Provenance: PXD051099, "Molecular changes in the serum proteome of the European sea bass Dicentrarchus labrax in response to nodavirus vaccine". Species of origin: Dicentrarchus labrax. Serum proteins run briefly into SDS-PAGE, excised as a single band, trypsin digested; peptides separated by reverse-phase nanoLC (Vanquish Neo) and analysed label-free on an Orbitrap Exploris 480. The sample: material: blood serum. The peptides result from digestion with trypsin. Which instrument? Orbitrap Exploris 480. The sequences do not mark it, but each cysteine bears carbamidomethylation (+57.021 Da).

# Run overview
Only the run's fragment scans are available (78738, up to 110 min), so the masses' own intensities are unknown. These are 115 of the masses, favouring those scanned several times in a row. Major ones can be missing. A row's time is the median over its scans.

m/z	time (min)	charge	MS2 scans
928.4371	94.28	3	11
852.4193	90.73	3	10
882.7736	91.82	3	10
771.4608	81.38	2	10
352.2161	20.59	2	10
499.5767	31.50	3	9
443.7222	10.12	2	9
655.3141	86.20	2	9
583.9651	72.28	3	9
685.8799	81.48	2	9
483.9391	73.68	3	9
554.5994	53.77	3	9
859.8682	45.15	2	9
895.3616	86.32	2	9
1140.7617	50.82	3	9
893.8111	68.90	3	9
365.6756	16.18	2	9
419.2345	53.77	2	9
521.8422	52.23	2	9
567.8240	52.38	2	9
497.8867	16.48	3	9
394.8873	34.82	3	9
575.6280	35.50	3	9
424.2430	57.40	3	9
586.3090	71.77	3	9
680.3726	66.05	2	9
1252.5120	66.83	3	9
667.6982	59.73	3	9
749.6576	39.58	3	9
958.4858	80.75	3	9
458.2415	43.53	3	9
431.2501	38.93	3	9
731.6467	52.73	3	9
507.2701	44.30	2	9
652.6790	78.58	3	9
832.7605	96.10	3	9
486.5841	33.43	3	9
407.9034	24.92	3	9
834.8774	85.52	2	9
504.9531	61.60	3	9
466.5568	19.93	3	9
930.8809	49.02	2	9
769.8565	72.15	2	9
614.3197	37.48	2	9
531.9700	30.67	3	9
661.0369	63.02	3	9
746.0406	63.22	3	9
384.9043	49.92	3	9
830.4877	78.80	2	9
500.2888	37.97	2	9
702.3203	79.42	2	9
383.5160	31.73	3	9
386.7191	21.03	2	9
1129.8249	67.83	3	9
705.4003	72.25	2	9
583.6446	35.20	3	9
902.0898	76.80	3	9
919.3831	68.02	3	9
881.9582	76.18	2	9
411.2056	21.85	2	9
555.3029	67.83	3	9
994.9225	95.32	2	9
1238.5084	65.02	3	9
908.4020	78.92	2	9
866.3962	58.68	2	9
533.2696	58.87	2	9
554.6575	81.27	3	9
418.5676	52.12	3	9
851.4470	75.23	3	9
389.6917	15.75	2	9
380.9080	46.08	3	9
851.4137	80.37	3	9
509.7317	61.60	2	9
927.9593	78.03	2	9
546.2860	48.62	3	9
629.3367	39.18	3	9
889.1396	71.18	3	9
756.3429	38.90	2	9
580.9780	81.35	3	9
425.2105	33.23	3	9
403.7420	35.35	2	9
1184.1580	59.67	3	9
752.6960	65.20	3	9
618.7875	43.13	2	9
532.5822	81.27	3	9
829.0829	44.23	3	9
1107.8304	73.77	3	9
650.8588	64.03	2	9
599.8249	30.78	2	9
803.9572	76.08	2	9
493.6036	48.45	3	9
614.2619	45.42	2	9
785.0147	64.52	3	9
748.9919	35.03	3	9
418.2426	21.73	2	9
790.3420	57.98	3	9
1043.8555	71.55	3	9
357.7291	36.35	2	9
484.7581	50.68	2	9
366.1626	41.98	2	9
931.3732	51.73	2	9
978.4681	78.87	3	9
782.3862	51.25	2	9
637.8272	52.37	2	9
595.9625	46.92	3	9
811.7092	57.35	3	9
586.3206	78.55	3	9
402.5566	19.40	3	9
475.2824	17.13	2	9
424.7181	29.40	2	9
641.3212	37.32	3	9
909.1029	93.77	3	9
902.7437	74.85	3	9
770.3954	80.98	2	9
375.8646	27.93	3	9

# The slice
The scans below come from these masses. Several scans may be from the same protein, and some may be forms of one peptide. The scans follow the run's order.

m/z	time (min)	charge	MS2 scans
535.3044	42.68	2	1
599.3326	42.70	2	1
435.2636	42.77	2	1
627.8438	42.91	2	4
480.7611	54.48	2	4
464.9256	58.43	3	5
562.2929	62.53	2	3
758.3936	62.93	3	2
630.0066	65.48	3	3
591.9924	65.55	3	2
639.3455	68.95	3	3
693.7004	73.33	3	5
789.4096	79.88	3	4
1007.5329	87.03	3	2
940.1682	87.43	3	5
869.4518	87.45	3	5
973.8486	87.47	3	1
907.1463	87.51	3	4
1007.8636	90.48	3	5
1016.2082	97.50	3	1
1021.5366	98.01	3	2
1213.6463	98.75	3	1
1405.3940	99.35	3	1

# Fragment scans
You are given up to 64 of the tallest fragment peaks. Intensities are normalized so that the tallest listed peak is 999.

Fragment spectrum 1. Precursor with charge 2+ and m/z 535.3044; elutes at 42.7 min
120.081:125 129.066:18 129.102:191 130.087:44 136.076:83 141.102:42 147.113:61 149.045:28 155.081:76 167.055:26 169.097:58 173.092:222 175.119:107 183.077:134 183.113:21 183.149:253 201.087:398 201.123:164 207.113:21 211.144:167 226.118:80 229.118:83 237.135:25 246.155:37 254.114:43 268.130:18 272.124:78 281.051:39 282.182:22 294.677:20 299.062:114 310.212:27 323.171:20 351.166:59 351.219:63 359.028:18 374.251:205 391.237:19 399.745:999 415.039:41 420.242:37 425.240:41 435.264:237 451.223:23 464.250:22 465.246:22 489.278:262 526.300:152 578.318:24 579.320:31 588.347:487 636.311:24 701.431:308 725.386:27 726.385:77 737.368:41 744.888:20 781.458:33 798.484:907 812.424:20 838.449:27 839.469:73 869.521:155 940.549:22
Fragment ions: 141.102 [internal AP-CO], 169.097 [internal AP], 173.092 [a2], 175.119 [y1], 183.077 [b2-H2O], 183.149 [internal PL-CO], 201.087 [b2], 211.144 [internal PL], 246.155 [y2], 254.114 [b3-H2O], 272.124 [b3], 282.182 [internal APL], 294.677 [y5++], 310.212 [internal PLV], 351.166 [b4-H2O], 351.219 [y6++], 374.251 [y3], 399.745 [y7++], 425.240 [internal PLVD], 435.264 [y8++], 464.250 [b5-H2O], 489.278 [y4], 526.300 [parent-H2O++], 588.347 [y5], 701.431 [y6], 781.458 [y7-NH3], 798.484 [y7], 869.521 [y8], 940.549 [y9]
Candidates: {"EAAPLVDKAR": "very high, 99%"}
From: Apolipoprotein A-II (apoa2, A0A8C4DAE6)

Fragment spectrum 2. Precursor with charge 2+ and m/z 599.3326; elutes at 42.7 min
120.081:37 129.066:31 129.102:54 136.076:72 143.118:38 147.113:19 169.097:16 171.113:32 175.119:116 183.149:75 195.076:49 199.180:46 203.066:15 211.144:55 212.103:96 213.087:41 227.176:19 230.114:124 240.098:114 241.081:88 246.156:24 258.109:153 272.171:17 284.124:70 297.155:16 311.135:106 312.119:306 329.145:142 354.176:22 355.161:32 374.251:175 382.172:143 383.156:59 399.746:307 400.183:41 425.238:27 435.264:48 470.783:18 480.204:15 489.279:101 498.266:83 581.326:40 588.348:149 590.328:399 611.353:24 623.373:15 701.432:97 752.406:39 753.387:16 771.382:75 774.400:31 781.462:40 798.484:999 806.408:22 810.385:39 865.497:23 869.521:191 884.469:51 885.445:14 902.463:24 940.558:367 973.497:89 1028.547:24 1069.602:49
Compared with scan 1, the neutral mass is about 128.06 Da heavier. Shared peaks include scan 1's y4, y5, y6, y7, y7++, y8, y8++ and y9. Shifted by that mass: scan 1's b2 to 329.145 (b3 here), b3 to 400.183 (b4 here).
Fragment ions: 169.097 [internal AP], 175.119 [y1], 183.149 [internal PL-CO], 211.144 [internal PL], 230.114 [a2], 240.098 [b2-H2O], 241.081 [b2-NH3], 246.156 [y2], 258.109 [b2], 311.135 [b3-H2O], 312.119 [b3-NH3], 329.145 [b3], 374.251 [y3], 382.172 [b4-H2O], 383.156 [b4-NH3], 399.746 [y7++], 400.183 [b4], 425.238 [internal PLVD], 435.264 [y8++], 470.783 [y9++], 480.204 [b5-NH3], 489.279 [y4], 588.348 [y5], 590.328 [parent-H2O++], 701.432 [y6], 781.462 [y7-NH3], 798.484 [y7], 806.408 [b8-H2O], 869.521 [y8], 940.558 [y9], 1069.602 [y10]
Candidates: {"QEAAPLVDKAR": "very high, 99%"}
From: Apolipoprotein A-II (apoa2, A0A8C4DAE6)

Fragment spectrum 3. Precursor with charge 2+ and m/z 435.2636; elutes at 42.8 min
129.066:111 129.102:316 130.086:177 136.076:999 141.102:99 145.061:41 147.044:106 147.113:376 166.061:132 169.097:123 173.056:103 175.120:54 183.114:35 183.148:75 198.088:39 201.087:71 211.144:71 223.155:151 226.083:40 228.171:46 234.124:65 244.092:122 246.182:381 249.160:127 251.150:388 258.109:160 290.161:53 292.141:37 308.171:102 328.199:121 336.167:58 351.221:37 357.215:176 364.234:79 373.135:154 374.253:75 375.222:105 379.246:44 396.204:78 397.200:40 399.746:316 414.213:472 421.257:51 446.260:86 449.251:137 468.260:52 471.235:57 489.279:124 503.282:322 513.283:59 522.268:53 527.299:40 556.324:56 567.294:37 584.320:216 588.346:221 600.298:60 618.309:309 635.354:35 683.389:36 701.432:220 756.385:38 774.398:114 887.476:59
Compared with scan 1, the neutral mass is about 200.08 Da lighter. Shared peaks include scan 1's y1, y3, y4, y5, y6, y6++ and y7++.
Fragment ions: 141.102 [a2], 169.097 [b2], 175.120 [y1], 351.221 [y6++], 374.253 [y3], 399.746 [y7++], 489.279 [y4], 588.346 [y5], 701.432 [y6]
Candidates: {"APLVDKAR": "high, 90%"}
From: Apolipoprotein A-II (apoa2, A0A8C4DAE6)

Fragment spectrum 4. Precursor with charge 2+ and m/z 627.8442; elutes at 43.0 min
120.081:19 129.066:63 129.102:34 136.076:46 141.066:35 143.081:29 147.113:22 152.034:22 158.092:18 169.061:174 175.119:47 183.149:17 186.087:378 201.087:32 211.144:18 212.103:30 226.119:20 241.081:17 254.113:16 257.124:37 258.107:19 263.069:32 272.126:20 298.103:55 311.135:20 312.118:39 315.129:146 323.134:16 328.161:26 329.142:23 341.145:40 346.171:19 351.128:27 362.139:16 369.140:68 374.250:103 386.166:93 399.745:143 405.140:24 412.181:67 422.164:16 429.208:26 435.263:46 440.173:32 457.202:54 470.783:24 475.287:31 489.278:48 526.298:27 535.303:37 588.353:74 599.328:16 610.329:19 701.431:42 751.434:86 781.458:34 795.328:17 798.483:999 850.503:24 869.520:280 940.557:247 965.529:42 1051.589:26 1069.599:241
Against scan 2, this peptide measures about 57.02 Da heavier. Shared peaks include that scan's y6, y7, y7++, y8, y8++, y9, y9++ and y10. Shifted by that mass: scan 2's b2 to 315.129 (b3 here), b3 to 386.166 (b4 here), b4 to 457.202 (b5 here).
Fragment ions: 143.081 [internal AA], 158.092 [a2], 169.061 [b2-NH3], 175.119 [y1], 183.149 [internal PL-CO], 186.087 [b2], 201.087 [internal EA], 211.144 [internal PL], 254.113 [internal EAA-H2O], 258.107 [internal QE], 272.126 [internal EAA], 298.103 [b3-NH3], 311.135 [internal QEA-H2O], 315.129 [b3], 329.142 [internal QEA], 369.140 [b4-NH3], 374.250 [y3], 386.166 [b4], 399.745 [y7++], 429.208 [a5], 435.263 [y8++], 440.173 [b5-NH3], 457.202 [b5], 470.783 [y9++], 489.278 [y4], 526.298 [y10-H2O++], 535.303 [y10++], 599.328 [y11++], 701.431 [y6], 781.458 [y7-NH3], 798.483 [y7], 869.520 [y8], 940.557 [y9], 1051.589 [y10-H2O], 1069.599 [y10]
Candidates: {"GQEAAPLVDKAR": "very high, 99%"}
From: Apolipoprotein A-II (apoa2, A0A8C4DAE6)

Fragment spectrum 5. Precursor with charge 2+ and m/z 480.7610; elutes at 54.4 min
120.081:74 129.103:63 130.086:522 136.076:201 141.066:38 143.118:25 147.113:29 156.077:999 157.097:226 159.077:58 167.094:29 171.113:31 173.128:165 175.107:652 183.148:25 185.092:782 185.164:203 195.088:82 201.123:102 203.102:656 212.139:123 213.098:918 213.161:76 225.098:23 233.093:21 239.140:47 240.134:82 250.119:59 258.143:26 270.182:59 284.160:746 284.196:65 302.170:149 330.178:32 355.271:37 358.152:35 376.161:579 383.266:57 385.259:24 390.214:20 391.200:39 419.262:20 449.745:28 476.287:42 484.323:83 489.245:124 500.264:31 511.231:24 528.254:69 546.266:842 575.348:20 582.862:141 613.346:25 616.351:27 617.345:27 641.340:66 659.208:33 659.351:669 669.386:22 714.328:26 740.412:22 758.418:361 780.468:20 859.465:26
Fragment ions: 136.076 [imm(Y)], 143.118 [internal LG-CO], 156.077 [y1], 171.113 [internal LG], 173.128 [internal TV-CO], 175.107 [a2], 185.092 [b2-H2O], 185.164 [internal VL-CO], 195.088 [y2-H2O], 201.123 [internal TV], 203.102 [b2], 213.098 [y2], 213.161 [internal VL], 270.182 [internal VLG], 284.160 [b3-H2O], 284.196 [internal LGL], 302.170 [b3], 330.178 [y6++], 358.152 [y3-H2O], 376.161 [y3], 383.266 [internal VLGL], 391.200 [internal GLYG], 489.245 [y4], 546.266 [y5], 659.351 [y6], 758.418 [y7], 859.465 [y8]
Candidates: {"TTVLGLYGH": "very high, 99%"}
From: Apolipoprotein A-II (apoa2, A0A8C4DAE6)

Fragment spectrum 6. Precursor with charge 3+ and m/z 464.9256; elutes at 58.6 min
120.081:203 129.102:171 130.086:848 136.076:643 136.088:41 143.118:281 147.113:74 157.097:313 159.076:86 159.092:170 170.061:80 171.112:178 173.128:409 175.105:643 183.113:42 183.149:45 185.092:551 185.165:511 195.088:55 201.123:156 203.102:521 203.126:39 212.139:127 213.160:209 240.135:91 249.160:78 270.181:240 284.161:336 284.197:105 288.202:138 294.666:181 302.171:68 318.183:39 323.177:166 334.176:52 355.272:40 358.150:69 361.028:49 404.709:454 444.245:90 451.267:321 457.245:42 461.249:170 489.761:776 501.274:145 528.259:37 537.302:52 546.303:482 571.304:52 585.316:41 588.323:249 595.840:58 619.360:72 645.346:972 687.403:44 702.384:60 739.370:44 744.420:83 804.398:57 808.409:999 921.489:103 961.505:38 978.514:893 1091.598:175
Compared with scan 5, this peptide measures about 432.25 Da heavier. Recurring here: that scan's b2 and b3. Moved by the same mass: that scan's y1 to 588.323 (y4 here), y2 to 645.346 (y5 here), y3 to 808.409 (y6 here), y4 to 921.489 (y7 here), y5 to 978.514 (y8 here).
Fragment ions: 136.076 [imm(Y)], 143.118 [internal LG-CO], 171.112 [internal LG], 173.128 [internal TV-CO], 175.105 [a2], 183.113 [internal TV-H2O], 185.092 [b2-H2O], 185.165 [internal VL-CO], 195.088 [internal GH], 201.123 [internal TV], 203.102 [b2], 213.160 [internal VL], 270.181 [internal VLG], 284.161 [b3-H2O], 284.197 [internal LGL], 288.202 [y2], 294.666 [y4++], 302.171 [b3], 323.177 [y5++], 334.176 [internal GLY], 358.150 [internal YGH], 404.709 [y6++], 451.267 [y3], 461.249 [y7++], 489.761 [y8++], 546.303 [y9++], 571.304 [y4-NH3], 588.323 [y4], 595.840 [y10++], 645.346 [y5], 808.409 [y6], 921.489 [y7], 978.514 [y8], 1091.598 [y9]
Candidates: {"TTVLGLYGHYIR": "very high, 99%"}
From: Apolipoprotein A-II (apoa2, A0A8C4DAE6)

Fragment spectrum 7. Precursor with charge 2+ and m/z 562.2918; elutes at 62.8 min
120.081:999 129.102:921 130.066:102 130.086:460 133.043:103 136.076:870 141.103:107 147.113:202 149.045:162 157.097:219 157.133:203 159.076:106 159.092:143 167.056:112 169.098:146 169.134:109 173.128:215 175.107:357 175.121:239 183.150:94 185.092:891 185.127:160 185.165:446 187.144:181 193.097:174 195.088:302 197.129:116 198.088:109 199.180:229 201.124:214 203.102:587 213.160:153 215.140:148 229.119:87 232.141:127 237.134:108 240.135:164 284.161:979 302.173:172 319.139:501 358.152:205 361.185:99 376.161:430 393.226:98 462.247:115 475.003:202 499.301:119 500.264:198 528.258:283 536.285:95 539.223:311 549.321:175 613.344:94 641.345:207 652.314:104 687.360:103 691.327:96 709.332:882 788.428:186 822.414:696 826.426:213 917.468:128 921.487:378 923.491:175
Relative to scan 5, the neutral mass is about 163.06 Da heavier. Shared peaks include scan 5's b2 and b3. Shifted by that mass: scan 5's y1 to 319.139 (y2 here), y2 to 376.161 (y3 here), y3 to 539.223 (y4 here), y4 to 652.314 (y5 here), y5 to 709.332 (y6 here).
Fragment ions: 136.076 [imm(Y)], 173.128 [internal TV-CO], 175.107 [a2], 185.092 [b2-H2O], 185.165 [internal VL-CO], 195.088 [internal GH], 201.124 [internal TV], 203.102 [b2], 213.160 [internal VL], 284.161 [b3-H2O], 302.173 [b3], 319.139 [y2], 358.152 [y3-H2O], 376.161 [y3], 539.223 [y4], 652.314 [y5], 709.332 [y6], 822.414 [y7], 921.487 [y8]
Candidates: {"TTVLGLYGHY": "very high, 99%"}
From: Apolipoprotein A-II (apoa2, A0A8C4DAE6)

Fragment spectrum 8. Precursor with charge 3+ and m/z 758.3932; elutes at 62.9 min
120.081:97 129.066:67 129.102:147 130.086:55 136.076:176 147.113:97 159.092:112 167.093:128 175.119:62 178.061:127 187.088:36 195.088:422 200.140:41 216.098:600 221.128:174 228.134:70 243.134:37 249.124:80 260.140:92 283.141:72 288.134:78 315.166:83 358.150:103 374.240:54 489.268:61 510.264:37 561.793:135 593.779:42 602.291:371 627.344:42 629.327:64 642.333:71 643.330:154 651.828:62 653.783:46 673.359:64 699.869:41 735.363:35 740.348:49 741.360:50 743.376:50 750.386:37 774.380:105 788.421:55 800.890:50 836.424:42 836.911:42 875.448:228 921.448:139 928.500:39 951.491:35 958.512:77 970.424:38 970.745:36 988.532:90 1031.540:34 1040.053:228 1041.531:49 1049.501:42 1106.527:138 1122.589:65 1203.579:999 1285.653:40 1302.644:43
Fragment ions: 129.102 [y1-H2O], 130.086 [y1-NH3], 136.076 [imm(Y)], 147.113 [y1], 167.093 [a2], 195.088 [b2], 358.150 [b3], 374.240 [y3], 489.268 [y4], 561.793 [b10++], 627.344 [b5], 643.330 [b11++], 699.869 [b12++], 743.376 [b13++], 788.421 [y7], 800.890 [b14++], 836.424 [b15++], 875.448 [y8], 958.512 [y17++], 988.532 [y9], 1031.540 [y18-NH3++], 1040.053 [y18++], 1122.589 [b10], 1285.653 [b11]
Candidates: {"GHYIRPQVGNYLSDAIDNIK": "very high, 99%"}
From: Apolipoprotein A-II (apoa2, A0A8C4DAE6)

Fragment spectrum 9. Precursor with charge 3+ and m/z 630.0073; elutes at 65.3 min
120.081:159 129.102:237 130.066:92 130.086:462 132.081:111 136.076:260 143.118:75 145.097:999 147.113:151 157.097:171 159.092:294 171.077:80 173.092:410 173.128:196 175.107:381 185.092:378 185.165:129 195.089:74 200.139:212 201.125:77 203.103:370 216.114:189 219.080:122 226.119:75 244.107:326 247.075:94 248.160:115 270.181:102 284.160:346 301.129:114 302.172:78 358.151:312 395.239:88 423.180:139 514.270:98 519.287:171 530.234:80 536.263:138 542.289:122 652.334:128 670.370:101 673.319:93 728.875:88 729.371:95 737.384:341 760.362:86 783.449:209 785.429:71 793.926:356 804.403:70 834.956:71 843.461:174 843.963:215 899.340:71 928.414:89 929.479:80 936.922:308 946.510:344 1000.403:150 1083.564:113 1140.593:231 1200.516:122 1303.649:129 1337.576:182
Compared with scan 6, this peptide measures about 495.25 Da heavier. Recurring here: scan 6's b2 and b3. Moved by the same mass, divided by the ion's charge: that scan's y2 to 783.449 (y7 here), y3 to 946.510 (y8 here), y4 to 1083.564 (y9 here), y4++ to 542.289 (y9++ here), y5 to 1140.593 (y10 here).
Fragment ions: 136.076 [imm(Y)], 175.107 [a2], 185.092 [b2-H2O], 203.103 [b2], 270.181 [internal VLG], 284.160 [b3-H2O], 302.172 [b3], 358.151 [internal YGH], 542.289 [y9++], 652.334 [y11++], 670.370 [y6], 728.875 [y13-NH3++], 729.371 [y13-NH3++ M+1], 737.384 [y13++], 783.449 [y7], 793.926 [y14++], 834.956 [y15-NH3++], 843.461 [y15++], 843.963 [y15++ M+1], 929.479 [y8-NH3], 946.510 [y8], 1083.564 [y9], 1140.593 [y10], 1303.649 [y11]
Candidates: {"TTVLGLYGHYIRPQVGN": "very high, 99%"}
From: Apolipoprotein A-II (apoa2, A0A8C4DAE6)

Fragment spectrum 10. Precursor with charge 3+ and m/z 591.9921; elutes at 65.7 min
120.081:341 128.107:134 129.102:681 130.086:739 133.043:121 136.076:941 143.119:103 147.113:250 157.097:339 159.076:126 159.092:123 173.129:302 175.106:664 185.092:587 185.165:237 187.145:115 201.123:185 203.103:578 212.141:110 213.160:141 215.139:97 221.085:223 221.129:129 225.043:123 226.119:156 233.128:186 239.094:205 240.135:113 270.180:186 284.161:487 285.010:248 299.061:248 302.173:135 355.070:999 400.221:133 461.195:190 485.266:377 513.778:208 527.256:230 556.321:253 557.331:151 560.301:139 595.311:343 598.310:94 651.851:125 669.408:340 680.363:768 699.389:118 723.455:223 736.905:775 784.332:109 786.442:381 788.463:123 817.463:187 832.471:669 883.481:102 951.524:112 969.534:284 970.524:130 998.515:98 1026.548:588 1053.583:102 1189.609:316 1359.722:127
Relative to scan 9, the neutral mass is about 114.05 Da lighter. The peaks in common include scan 9's b2 and b3. Shifted by that mass, divided by the ion's charge: that scan's y6 to 556.321 (y5 here), y7 to 669.408 (y6 here), y8 to 832.471 (y7 here), y9 to 969.534 (y8 here), y9++ to 485.266 (y8++ here).
Fragment ions: 136.076 [imm(Y)], 157.097 [y2-H2O], 173.129 [internal TV-CO], 175.106 [y2], 185.092 [b2-H2O], 185.165 [internal VL-CO], 201.123 [internal TV], 203.103 [b2], 213.160 [internal VL], 226.119 [internal PQ], 270.180 [internal VLG], 284.161 [b3-H2O], 302.173 [b3], 400.221 [y4], 485.266 [y8++], 513.778 [y9++], 556.321 [y5], 595.311 [y10++], 651.851 [y11++], 669.408 [y6], 680.363 [y12++], 736.905 [y13++], 786.442 [y14++], 832.471 [y7], 969.534 [y8], 1026.548 [y9], 1189.609 [y10], 1359.722 [y12]
Candidates: {"TTVLGLYGHYIRPQVG": "very high, 99%"}
From: Apolipoprotein A-II (apoa2, A0A8C4DAE6)

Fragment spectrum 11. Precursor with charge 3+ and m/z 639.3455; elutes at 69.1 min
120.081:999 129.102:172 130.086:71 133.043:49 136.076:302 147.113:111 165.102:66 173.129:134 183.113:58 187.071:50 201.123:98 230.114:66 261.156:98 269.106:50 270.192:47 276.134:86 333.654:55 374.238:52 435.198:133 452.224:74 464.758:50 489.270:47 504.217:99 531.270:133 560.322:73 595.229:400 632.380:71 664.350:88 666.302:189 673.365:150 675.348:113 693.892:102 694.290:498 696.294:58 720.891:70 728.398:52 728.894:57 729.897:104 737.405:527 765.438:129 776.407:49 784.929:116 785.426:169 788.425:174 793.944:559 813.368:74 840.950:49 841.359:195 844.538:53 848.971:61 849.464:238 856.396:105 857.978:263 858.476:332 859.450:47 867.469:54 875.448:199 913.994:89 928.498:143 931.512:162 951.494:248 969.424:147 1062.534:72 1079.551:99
Relative to scan 8, the neutral mass is about 357.14 Da lighter. Shared peaks include scan 8's y1, y3, y4, y7 and y8. Shifted by that mass, divided by the ion's charge: that scan's b10 to 765.438 (b7 here), b11 to 928.498 (b8 here), b11++ to 464.758 (b8++ here).
Fragment ions: 129.102 [y1-H2O], 130.086 [y1-NH3], 136.076 [imm(Y)], 147.113 [y1], 270.192 [b2], 374.238 [y3], 464.758 [b8++], 489.270 [y4], 765.438 [b7], 788.425 [y7], 875.448 [y8], 928.498 [b8]
Candidates: {"IRPQVGNYLSDAIDNIK": "high, 90%"}
From: Apolipoprotein A-II (apoa2, A0A8C4DAE6)

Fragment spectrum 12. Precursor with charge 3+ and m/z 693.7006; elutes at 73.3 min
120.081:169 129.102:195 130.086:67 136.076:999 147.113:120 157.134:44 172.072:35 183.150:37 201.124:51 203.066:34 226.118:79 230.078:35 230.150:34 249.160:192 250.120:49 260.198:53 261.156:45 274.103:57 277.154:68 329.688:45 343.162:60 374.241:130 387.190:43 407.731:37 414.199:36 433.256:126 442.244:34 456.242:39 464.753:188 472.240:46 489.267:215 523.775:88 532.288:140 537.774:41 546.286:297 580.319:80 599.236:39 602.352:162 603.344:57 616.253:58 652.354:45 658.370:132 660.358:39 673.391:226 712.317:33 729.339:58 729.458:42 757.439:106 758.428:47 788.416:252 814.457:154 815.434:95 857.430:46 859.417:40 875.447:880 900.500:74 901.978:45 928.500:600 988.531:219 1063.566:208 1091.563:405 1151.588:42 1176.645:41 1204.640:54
Compared with scan 11, this peptide measures about 163.07 Da heavier. Shared peaks include that scan's y1, y3, y4, y7 and y8. Moved by the same mass, divided by the ion's charge: scan 11's b2 to 433.256 (b3 here), b7 to 928.500 (b8 here), b8 to 1091.563 (b9 here), b8++ to 546.286 (b9++ here).
Fragment ions: 129.102 [y1-H2O], 130.086 [y1-NH3], 136.076 [imm(Y)], 147.113 [y1], 172.072 [internal GN], 201.124 [internal LS], 203.066 [internal SD], 226.118 [internal PQ], 230.078 [internal DN], 249.160 [a2], 260.198 [y2], 274.103 [internal SDA], 277.154 [b2], 329.688 [b5++], 343.162 [internal IDN], 374.241 [y3], 387.190 [internal LSDA], 407.731 [b7++], 414.199 [internal AIDN], 433.256 [b3], 456.242 [b8-NH3++], 464.753 [b8++], 472.240 [y4-NH3], 489.267 [y4], 537.774 [b9-NH3++], 546.286 [b9++], 602.352 [y5], 658.370 [b5], 673.391 [y6], 757.439 [b6], 788.416 [y7], 814.457 [b7], 857.430 [y8-H2O], 875.447 [y8], 900.500 [a8], 901.978 [y16++], 928.500 [b8], 988.531 [y9], 1063.566 [a9], 1091.563 [b9], 1151.588 [y10], 1176.645 [a10], 1204.640 [b10]
Candidates: {"YIRPQVGNYLSDAIDNIK": "very high, 99%"}
From: Apolipoprotein A-II (apoa2, A0A8C4DAE6)

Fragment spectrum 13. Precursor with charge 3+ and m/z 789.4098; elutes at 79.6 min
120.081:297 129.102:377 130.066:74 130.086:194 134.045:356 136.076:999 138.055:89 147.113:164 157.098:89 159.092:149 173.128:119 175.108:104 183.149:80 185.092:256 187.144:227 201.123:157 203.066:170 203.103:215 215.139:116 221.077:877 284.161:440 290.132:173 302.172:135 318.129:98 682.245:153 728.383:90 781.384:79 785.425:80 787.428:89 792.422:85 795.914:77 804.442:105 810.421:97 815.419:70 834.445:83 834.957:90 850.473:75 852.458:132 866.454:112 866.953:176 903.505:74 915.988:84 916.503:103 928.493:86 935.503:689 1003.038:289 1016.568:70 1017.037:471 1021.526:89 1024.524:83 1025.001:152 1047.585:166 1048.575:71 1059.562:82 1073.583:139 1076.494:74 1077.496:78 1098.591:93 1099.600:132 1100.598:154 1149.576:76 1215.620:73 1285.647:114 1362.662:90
Compared with scan 9, the neutral mass is about 478.21 Da heavier. Recurring here: that scan's b2 and b3. Shifted by that mass, divided by the ion's charge: that scan's y9++ to 781.384 (y13++ here).
Fragment ions: 129.102 [internal VG-CO], 134.045 [y1], 136.076 [imm(Y)], 157.098 [internal VG], 173.128 [internal TV-CO], 175.108 [a2], 185.092 [b2-H2O], 201.123 [internal TV], 203.066 [y2-H2O], 203.103 [b2], 221.077 [y2], 284.161 [b3-H2O], 302.172 [b3], 781.384 [y13++], 787.428 [b8-H2O], 935.503 [b17++], 1017.037 [b18++], 1024.524 [y18-NH3++], 1073.583 [b19++]
Candidates: {"TTVLGLYGHYIRPQVGNYLSD": "high, 90%"}
From: Apolipoprotein A-II (apoa2, A0A8C4DAE6)

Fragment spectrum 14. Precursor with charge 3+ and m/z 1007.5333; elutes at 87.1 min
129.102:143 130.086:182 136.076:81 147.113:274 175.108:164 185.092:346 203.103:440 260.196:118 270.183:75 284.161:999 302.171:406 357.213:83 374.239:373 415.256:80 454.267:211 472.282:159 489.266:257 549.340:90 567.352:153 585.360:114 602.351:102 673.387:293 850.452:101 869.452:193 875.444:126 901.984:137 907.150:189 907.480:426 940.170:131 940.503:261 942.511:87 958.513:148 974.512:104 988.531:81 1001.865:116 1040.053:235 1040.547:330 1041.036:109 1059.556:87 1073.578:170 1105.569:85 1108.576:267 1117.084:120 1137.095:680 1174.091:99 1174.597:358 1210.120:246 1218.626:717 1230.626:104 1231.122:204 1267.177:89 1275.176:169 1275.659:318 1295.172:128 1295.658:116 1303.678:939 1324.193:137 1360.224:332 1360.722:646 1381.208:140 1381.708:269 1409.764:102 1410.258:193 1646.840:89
Relative to scan 13, the neutral mass is about 654.37 Da heavier. Recurring here: scan 13's b2, b3 and b19++. Moved by the same mass, divided by the ion's charge: that scan's y2 to 875.444 (y8 here), y13++ to 1108.576 (y19++ here).
Fragment ions: 129.102 [y1-H2O], 130.086 [y1-NH3], 136.076 [imm(Y)], 147.113 [y1], 175.108 [a2], 185.092 [b2-H2O], 203.103 [b2], 260.196 [y2], 270.183 [internal VLG], 284.161 [b3-H2O], 302.171 [b3], 357.213 [y3-NH3], 374.239 [y3], 415.256 [b4], 454.267 [b5-H2O], 472.282 [b5], 489.266 [y4], 567.352 [b6-H2O], 585.360 [b6], 602.351 [y5], 673.387 [y6], 875.444 [y8], 901.984 [y16++], 907.150 [y24+++], 907.480 [y24+++ M+1], 940.170 [y25+++], 940.503 [y25+++ M+1], 942.511 [b9], 958.513 [y17++], 988.531 [y9], 1001.865 [parent-NH3+++], 1040.053 [y18++], 1040.547 [y18++ M+1], 1073.578 [b19++], 1105.569 [b10], 1108.576 [y19++], 1117.084 [b20++], 1137.095 [y20++], 1174.597 [b21++], 1210.120 [b22++], 1218.626 [y21++], 1275.176 [y22++], 1295.172 [y23-NH3++], 1303.678 [y23++], 1324.193 [b24++], 1360.224 [y24++], 1360.722 [y24++ M+1], 1381.208 [b25++], 1381.708 [b25++ M+1], 1409.764 [y25++], 1410.258 [y25++ M+1], 1646.840 [y15]
Candidates: {"TTVLGLYGHYIRPQVGNYLSDAIDNIK": "very high, 99%"}
From: Apolipoprotein A-II (apoa2, A0A8C4DAE6)

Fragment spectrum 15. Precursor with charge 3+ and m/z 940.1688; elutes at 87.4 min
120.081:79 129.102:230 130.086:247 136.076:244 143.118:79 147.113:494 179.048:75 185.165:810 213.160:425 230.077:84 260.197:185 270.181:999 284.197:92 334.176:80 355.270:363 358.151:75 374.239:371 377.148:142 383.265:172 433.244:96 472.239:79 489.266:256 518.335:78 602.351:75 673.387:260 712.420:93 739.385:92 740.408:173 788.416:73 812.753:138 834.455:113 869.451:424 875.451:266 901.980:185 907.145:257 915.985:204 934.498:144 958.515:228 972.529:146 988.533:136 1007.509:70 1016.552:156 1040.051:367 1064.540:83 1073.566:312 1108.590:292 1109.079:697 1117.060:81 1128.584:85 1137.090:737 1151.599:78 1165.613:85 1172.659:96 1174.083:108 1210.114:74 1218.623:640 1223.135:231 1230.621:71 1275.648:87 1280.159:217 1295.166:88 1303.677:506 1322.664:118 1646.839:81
Compared with scan 14, this peptide measures about 202.09 Da lighter. Shared peaks include that scan's y16++, y17++, y18++, y19++, y20++, y21++, y23++ and y24+++. Shifted by that mass, divided by the ion's charge: that scan's b4 to 213.160 (b2 here), b5 to 270.181 (b3 here), b6 to 383.265 (b4 here), b9 to 740.408 (b7 here), b19++ to 972.529 (b17++ here).
Fragment ions: 129.102 [y1-H2O], 130.086 [y1-NH3], 136.076 [imm(Y)], 147.113 [y1], 185.165 [a2], 213.160 [b2], 230.077 [internal DN], 260.197 [y2], 270.181 [b3], 284.197 [internal LGL], 334.176 [internal GLY], 355.270 [a4], 358.151 [internal YGH], 374.239 [y3], 383.265 [b4], 472.239 [y4-NH3], 489.266 [y4], 602.351 [y5], 673.387 [y6], 740.408 [b7], 788.416 [y7], 834.455 [b15++], 869.451 [y23+++], 875.451 [y8], 901.980 [y16++], 907.145 [y24+++], 915.985 [b16++], 934.498 [parent-NH3+++], 958.515 [y17++], 972.529 [b17++], 988.533 [y9], 1016.552 [b9], 1040.051 [y18++], 1073.566 [b19++], 1108.590 [y19++], 1109.079 [b20++], 1128.584 [y20-NH3++], 1137.090 [y20++], 1151.599 [y10], 1165.613 [b21++], 1172.659 [b10], 1210.114 [y21-NH3++], 1218.623 [y21++], 1223.135 [b22++], 1280.159 [b23++], 1295.166 [y23-NH3++], 1303.677 [y23++], 1322.664 [y12], 1646.839 [y15]
Candidates: {"VLGLYGHYIRPQVGNYLSDAIDNIK": "very high, 99%"}
From: Apolipoprotein A-II (apoa2, A0A8C4DAE6)

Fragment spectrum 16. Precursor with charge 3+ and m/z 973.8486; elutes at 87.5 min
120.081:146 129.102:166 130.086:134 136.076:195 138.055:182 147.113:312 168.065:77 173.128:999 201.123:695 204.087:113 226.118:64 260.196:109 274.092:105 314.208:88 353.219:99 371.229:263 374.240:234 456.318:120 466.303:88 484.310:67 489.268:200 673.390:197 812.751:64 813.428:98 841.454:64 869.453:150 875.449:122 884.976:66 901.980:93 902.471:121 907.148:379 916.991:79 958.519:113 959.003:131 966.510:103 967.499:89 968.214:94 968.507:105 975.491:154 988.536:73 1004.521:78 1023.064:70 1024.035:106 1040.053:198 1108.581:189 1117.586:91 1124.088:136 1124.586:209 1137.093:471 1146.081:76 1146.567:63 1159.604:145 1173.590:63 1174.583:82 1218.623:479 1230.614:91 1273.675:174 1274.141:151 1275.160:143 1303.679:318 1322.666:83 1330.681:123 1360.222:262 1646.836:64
Against scan 15, the neutral mass is about 101.04 Da heavier. The peaks in common include that scan's y17++, y18++, y19++, y20++, y21++, y23++, y23+++ and y24+++. Moved by the same mass, divided by the ion's charge: that scan's b2 to 314.208 (b3 here), b3 to 371.229 (b4 here), b4 to 484.310 (b5 here), b7 to 841.454 (b8 here), b15++ to 884.976 (b16++ here).
Fragment ions: 129.102 [y1-H2O], 130.086 [y1-NH3], 136.076 [imm(Y)], 147.113 [y1], 173.128 [a2], 201.123 [b2], 226.118 [internal PQ], 260.196 [y2], 314.208 [b3], 353.219 [b4-H2O], 371.229 [b4], 374.240 [y3], 456.318 [a5], 466.303 [b5-H2O], 484.310 [b5], 489.268 [y4], 673.390 [y6], 841.454 [b8], 869.453 [y23+++], 875.449 [y8], 884.976 [b16++], 901.980 [y16++], 907.148 [y24+++], 958.519 [y17++], 966.510 [b17++], 988.536 [y9], 1004.521 [b9], 1023.064 [b18++], 1040.053 [y18++], 1108.581 [y19++], 1124.088 [b20++], 1124.586 [b20++ M+1], 1137.093 [y20++], 1159.604 [b21++], 1218.623 [y21++], 1273.675 [b23++], 1275.160 [y22++], 1303.679 [y23++], 1322.666 [y12], 1330.681 [b24++], 1360.222 [y24++], 1646.836 [y15]
Candidates: {"TVLGLYGHYIRPQVGNYLSDAIDNIK": "very high, 99%"}
From: Apolipoprotein A-II (apoa2, A0A8C4DAE6)

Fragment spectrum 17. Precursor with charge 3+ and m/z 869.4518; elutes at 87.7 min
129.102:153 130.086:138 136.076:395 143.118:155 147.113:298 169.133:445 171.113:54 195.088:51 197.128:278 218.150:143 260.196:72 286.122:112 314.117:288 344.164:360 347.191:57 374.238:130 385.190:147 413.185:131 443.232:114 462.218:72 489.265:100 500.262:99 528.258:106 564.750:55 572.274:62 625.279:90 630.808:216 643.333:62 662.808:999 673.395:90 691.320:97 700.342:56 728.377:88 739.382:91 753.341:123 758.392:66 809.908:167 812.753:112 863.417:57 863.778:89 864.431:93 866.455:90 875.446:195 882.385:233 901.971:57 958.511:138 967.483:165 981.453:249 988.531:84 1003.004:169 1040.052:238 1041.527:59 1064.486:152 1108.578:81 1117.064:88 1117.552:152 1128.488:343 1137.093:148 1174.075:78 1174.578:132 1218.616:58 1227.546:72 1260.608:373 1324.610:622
Against scan 15, the neutral mass is about 212.15 Da lighter. Shared peaks include that scan's y8, y9, y16++, y17++, y18++, y19++, y20++ and y21++. Moved by the same mass, divided by the ion's charge: scan 15's b4 to 171.113 (b2 here), b7 to 528.258 (b5 here), b15++ to 728.377 (b13++ here), b16++ to 809.908 (b14++ here), b17++ to 866.455 (b15++ here).
Fragment ions: 129.102 [y1-H2O], 130.086 [y1-NH3], 136.076 [imm(Y)], 143.118 [a2], 147.113 [y1], 171.113 [b2], 260.196 [y2], 374.238 [y3], 489.265 [y4], 500.262 [a5], 528.258 [b5], 673.395 [y6], 691.320 [b6], 728.377 [b13++], 758.392 [y20+++], 809.908 [b14++], 812.753 [y21+++], 863.778 [parent-NH3+++], 866.455 [b15++], 875.446 [y8], 901.971 [y16++], 958.511 [y17++], 967.483 [b17++], 988.531 [y9], 1003.004 [b18++], 1040.052 [y18++], 1108.578 [y19++], 1117.064 [b20++], 1137.093 [y20++], 1174.075 [b21++], 1174.578 [b21++ M+1], 1218.616 [y21++]
Candidates: {"GLYGHYIRPQVGNYLSDAIDNIK": "very high, 99%"}
From: Apolipoprotein A-II (apoa2, A0A8C4DAE6)

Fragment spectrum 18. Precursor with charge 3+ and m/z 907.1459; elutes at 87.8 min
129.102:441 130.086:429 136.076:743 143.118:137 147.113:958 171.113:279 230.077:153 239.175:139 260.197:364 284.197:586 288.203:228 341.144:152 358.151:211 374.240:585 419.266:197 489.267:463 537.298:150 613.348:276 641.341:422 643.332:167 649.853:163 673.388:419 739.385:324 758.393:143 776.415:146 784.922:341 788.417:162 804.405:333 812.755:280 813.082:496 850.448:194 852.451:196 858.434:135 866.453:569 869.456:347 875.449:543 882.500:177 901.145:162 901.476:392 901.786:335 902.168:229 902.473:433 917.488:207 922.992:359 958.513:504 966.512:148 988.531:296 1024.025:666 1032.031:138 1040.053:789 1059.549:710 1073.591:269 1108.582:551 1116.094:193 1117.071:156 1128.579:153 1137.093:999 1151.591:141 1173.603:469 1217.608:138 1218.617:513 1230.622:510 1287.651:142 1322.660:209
Relative to scan 15, this peptide measures about 99.07 Da lighter. The peaks in common include scan 15's y10, y12, y17++, y18++, y19++, y20++, y21++ and y23+++. Moved by the same mass: that scan's b3 to 171.113 (b2 here), b4 to 284.197 (b3 here), b7 to 641.341 (b6 here), b9 to 917.488 (b8 here), b10 to 1073.591 (b9 here).
Fragment ions: 129.102 [y1-H2O], 130.086 [y1-NH3], 136.076 [imm(Y)], 143.118 [a2], 147.113 [y1], 171.113 [b2], 230.077 [internal DN], 260.197 [y2], 284.197 [b3], 358.151 [internal YGH], 374.240 [y3], 489.267 [y4], 537.298 [b9++], 613.348 [a6], 641.341 [b6], 649.853 [b11++], 673.388 [y6], 784.922 [b14++], 788.417 [y7], 804.405 [b7], 850.448 [y22+++], 866.453 [b15++], 869.456 [y23+++], 875.449 [y8], 901.145 [parent-H2O+++], 901.476 [parent-NH3+++], 917.488 [b8], 922.992 [b16++], 958.513 [y17++], 966.512 [b17++], 988.531 [y9], 1024.025 [b18++], 1040.053 [y18++], 1059.549 [b19++], 1073.591 [b9], 1108.582 [y19++], 1116.094 [b20++], 1128.579 [y20-NH3++], 1137.093 [y20++], 1151.591 [y10], 1173.603 [b21++], 1218.617 [y21++], 1230.622 [b22++], 1322.660 [y12]
Candidates: {"LGLYGHYIRPQVGNYLSDAIDNIK": "very high, 99%"}
From: Apolipoprotein A-II (apoa2, A0A8C4DAE6)

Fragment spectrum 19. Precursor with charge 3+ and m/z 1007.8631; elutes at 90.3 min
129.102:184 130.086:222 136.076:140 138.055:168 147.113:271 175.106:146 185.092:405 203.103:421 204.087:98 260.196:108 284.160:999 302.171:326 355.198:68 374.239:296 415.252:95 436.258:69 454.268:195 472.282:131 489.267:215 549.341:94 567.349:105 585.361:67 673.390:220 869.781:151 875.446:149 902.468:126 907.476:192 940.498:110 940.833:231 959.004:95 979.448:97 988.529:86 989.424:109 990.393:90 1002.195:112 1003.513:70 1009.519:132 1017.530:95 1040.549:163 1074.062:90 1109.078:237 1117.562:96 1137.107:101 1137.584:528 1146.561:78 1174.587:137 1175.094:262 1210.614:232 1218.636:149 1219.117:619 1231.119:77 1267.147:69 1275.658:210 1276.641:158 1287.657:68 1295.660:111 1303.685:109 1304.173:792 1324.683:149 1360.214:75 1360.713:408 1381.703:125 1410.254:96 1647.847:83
Relative to scan 14, the neutral mass is about 0.99 Da heavier. Recurring here: that scan's b6, y1, y2, y3, y4, y6, y8 and y9. Shifted by that mass, divided by the ion's charge: scan 14's b19++ to 1074.062, b20++ to 1117.562, b21++ to 1175.094, b22++ to 1210.614, b24++ to 1324.683.
Fragment ions: 129.102 [y1-H2O], 130.086 [y1-NH3], 136.076 [imm(Y)], 147.113 [y1], 175.106 [a2], 185.092 [b2-H2O], 203.103 [b2], 260.196 [y2], 284.160 [b3-H2O], 302.171 [b3], 374.239 [y3], 415.252 [b4], 454.268 [b5-H2O], 472.282 [b5], 489.267 [y4], 567.349 [b6-H2O], 585.361 [b6], 673.390 [y6], 875.446 [y8], 902.468 [y16++], 907.476 [y24+++], 940.498 [y25+++], 940.833 [y25+++ M+1], 959.004 [y17++], 988.529 [y9], 1002.195 [parent-NH3+++], 1017.530 [b18++], 1040.549 [y18++], 1074.062 [b19++], 1109.078 [y19++], 1117.562 [b20++], 1137.584 [y20++], 1175.094 [b21++], 1210.614 [b22++], 1218.636 [b11], 1219.117 [y21++], 1267.147 [b23++], 1275.658 [y22++], 1295.660 [y23-NH3++], 1304.173 [y23++], 1324.683 [b24++], 1360.713 [y24++], 1381.703 [b25++], 1410.254 [y25++], 1647.847 [y15]
Candidates: {"TTVLGLYGHYIRPQ(+0.98)VGNYLSDAIDNIK": "low, 55%", "TTVLGLYGHYIRPQVGN(+0.98)YLSDAIDNIK": "low, 40%"}
Same sequence; the site is what is uncertain.
From: Apolipoprotein A-II (apoa2, A0A8C4DAE6)

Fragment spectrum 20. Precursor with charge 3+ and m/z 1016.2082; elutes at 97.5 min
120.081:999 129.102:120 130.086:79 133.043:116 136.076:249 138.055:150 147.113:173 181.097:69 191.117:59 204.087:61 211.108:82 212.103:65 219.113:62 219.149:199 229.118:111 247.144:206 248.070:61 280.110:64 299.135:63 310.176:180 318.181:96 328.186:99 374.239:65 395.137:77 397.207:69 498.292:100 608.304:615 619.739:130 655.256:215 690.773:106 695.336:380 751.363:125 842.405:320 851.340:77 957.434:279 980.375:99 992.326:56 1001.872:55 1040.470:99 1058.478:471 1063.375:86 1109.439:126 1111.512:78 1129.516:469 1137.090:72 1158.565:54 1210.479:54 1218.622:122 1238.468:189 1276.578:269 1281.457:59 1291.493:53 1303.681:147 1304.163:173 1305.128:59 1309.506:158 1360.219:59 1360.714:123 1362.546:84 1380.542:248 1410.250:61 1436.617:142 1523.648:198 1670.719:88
Fragment ions: 129.102 [y1-H2O], 130.086 [y1-NH3], 136.076 [imm(Y)], 147.113 [y1], 211.108 [b2-H2O], 229.118 [b2], 310.176 [b3-H2O], 328.186 [b3], 374.239 [y3], 498.292 [b5], 1137.090 [y20++], 1218.622 [y21++], 1303.681 [y23++], 1360.219 [y24++], 1360.714 [y24++ M+1]
Candidates: {"(+26.02)-TTVLGLYGHYIRPQVGNYLSDAIDNIK": "very low, 30%", "none of these": "moderate, 70%"}
From: Apolipoprotein A-II (apoa2, A0A8C4DAE6), if the peptide is right

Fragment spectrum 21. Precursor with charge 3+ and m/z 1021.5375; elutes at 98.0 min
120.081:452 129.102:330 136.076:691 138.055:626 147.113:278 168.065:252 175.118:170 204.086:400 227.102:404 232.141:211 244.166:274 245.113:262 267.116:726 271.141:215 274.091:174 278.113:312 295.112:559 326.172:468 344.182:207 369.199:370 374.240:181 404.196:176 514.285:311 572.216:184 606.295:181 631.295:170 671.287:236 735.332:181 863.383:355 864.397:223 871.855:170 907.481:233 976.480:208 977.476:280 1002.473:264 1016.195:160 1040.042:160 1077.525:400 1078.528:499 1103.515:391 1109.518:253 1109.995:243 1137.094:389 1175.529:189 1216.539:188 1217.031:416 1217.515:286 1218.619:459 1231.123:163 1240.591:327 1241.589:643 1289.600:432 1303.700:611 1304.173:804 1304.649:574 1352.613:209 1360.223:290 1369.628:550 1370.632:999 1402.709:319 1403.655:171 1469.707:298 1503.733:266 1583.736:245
Fragment ions: 129.102 [y1-H2O], 136.076 [imm(Y)], 147.113 [y1], 227.102 [b2-H2O], 245.113 [b2], 271.141 [internal VGN], 326.172 [b3-H2O], 344.182 [b3], 374.240 [y3], 514.285 [b5], 1040.042 [y18++], 1137.094 [y20++], 1218.619 [y21++], 1231.123 [b22++], 1304.649 [y12-H2O], 1360.223 [y24++]
Candidates: {"(+42.01)-TTVLGLYGHYIRPQVGNYLSDAIDNIK": "low, 40%", "none of these": "low, 60%"}
From: Apolipoprotein A-II (apoa2, A0A8C4DAE6), if the peptide is right

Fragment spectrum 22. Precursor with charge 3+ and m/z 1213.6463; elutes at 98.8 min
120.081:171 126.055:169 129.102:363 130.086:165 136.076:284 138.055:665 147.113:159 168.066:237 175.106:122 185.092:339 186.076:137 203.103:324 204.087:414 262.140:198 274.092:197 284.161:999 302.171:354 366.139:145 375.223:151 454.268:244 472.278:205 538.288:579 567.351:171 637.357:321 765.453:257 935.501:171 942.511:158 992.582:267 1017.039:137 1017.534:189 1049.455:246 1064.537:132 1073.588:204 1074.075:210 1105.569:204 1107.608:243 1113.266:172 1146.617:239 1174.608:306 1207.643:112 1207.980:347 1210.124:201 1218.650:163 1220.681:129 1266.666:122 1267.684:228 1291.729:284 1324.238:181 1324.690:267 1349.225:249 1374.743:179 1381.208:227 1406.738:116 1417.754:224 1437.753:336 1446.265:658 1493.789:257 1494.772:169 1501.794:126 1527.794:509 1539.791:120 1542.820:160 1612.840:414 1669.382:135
Compared with scan 14, this peptide measures about 618.34 Da heavier. Recurring here: that scan's b5, b9, b10, b19++, b21++, b22++, b25++ and y1. Shifted by that mass: that scan's y3 to 992.582 (y8 here), y4 to 1107.608 (y9 here), y5 to 1220.681 (y10 here), y6 to 1291.729 (y11 here), y8 to 1493.789 (y13 here).
Fragment ions: 129.102 [y1-H2O], 130.086 [y1-NH3], 136.076 [imm(Y)], 147.113 [y1], 175.106 [a2], 185.092 [b2-H2O], 203.103 [b2], 262.140 [y2], 284.161 [b3-H2O], 302.171 [b3], 375.223 [y3], 454.268 [b5-H2O], 472.278 [b5], 538.288 [y4], 567.351 [b6-H2O], 637.357 [y5], 765.453 [y6], 935.501 [b17++], 942.511 [b9], 992.582 [y8], 1017.039 [b18++], 1017.534 [b18++ M+1], 1073.588 [b19++], 1105.569 [b10], 1107.608 [y9], 1113.266 [y29+++], 1174.608 [b21++], 1207.643 [parent-H2O+++], 1207.980 [parent-NH3+++], 1210.124 [b22++], 1218.650 [b11], 1220.681 [y10], 1266.666 [b23++], 1267.684 [y22++], 1291.729 [y11], 1349.225 [y23++], 1374.743 [b12], 1381.208 [b25++], 1406.738 [y12], 1417.754 [y24++], 1437.753 [b26++], 1446.265 [y25++], 1493.789 [y13], 1501.794 [b27++], 1527.794 [y26++], 1542.820 [b28-NH3++], 1612.840 [y28++], 1669.382 [y29++]
Candidates: {"TTVLGLYGHYIRPQVGNYLSDAIDNIKVYLDK": "very high, 99%"}
From: Apolipoprotein A-II (apoa2, A0A8C4DAE6)

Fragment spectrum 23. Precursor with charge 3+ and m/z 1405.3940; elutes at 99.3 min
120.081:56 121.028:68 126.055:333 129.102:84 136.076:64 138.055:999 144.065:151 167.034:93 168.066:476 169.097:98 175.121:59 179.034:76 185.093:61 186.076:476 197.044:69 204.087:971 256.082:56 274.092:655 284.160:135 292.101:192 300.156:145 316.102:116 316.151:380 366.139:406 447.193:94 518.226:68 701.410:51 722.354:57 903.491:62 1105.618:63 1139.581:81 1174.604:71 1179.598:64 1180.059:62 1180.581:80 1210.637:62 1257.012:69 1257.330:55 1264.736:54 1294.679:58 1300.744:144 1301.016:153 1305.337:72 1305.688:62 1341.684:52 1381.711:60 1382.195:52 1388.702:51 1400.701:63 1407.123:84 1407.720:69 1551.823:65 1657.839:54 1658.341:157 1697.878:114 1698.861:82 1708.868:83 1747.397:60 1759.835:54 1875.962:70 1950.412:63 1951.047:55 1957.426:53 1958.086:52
Fragment ions: 120.081 [imm(F)], 136.076 [imm(Y)], 185.093 [b2-H2O], 284.160 [b3-H2O], 316.151 [y3], 447.193 [y4], 722.354 [y6], 1174.604 [b21++], 1875.962 [b33-NH3++]
Candidates: {"TTVLGLYGHYIRPQVGNYLSDAIDNIKVYLDKFMPAE": "low, 60%", "none of these": "low, 40%"}
From: Apolipoprotein A-II (apoa2, A0A8C4DAE6), if the peptide is right

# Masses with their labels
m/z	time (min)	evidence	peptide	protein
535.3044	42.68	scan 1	EAAPLVDKAR	apoa2
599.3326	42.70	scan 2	QEAAPLVDKAR	apoa2
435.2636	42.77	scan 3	APLVDKAR	apoa2
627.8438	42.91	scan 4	GQEAAPLVDKAR	apoa2
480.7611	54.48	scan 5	TTVLGLYGH	apoa2
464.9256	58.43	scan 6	TTVLGLYGHYIR	apoa2
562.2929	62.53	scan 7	TTVLGLYGHY	apoa2
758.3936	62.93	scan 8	GHYIRPQVGNYLSDAIDNIK	apoa2
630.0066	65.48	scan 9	TTVLGLYGHYIRPQVGN	apoa2
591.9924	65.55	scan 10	TTVLGLYGHYIRPQVG	apoa2
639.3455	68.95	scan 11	IRPQVGNYLSDAIDNIK	apoa2
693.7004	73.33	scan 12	YIRPQVGNYLSDAIDNIK	apoa2
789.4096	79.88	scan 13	TTVLGLYGHYIRPQVGNYLSD	apoa2
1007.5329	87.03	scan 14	TTVLGLYGHYIRPQVGNYLSDAIDNIK	apoa2
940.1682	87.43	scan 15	VLGLYGHYIRPQVGNYLSDAIDNIK	apoa2
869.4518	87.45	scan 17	GLYGHYIRPQVGNYLSDAIDNIK	apoa2
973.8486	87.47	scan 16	TVLGLYGHYIRPQVGNYLSDAIDNIK	apoa2
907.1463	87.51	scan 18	LGLYGHYIRPQVGNYLSDAIDNIK	apoa2
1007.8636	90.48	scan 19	TTVLGLYGHYIRPQ(+0.98)VGNYLSDAIDNIK (site uncertain)	apoa2
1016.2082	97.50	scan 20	(+26.02)-TTVLGLYGHYIRPQVGNYLSDAIDNIK (only a guess)	apoa2, if the peptide is right
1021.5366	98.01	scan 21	(+42.01)-TTVLGLYGHYIRPQVGNYLSDAIDNIK (only a guess)	apoa2, if the peptide is right
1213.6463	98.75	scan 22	TTVLGLYGHYIRPQVGNYLSDAIDNIKVYLDK	apoa2
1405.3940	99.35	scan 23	TTVLGLYGHYIRPQVGNYLSDAIDNIKVYLDKFMPAE (uncertain)	apoa2, if the peptide is right

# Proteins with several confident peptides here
- Scans 1, 2, 3, 4, 5, 6, 7, 8, 9, 10, 11, 12, 13, 14, 15, 16, 17, 18, 19 and 22: 19 peptides of Apolipoprotein A-II (apoa2, A0A8C4DAE6). These scans cover residues 95-138 of its 143 residues. Scans 20, 21 and 23 may belong here too.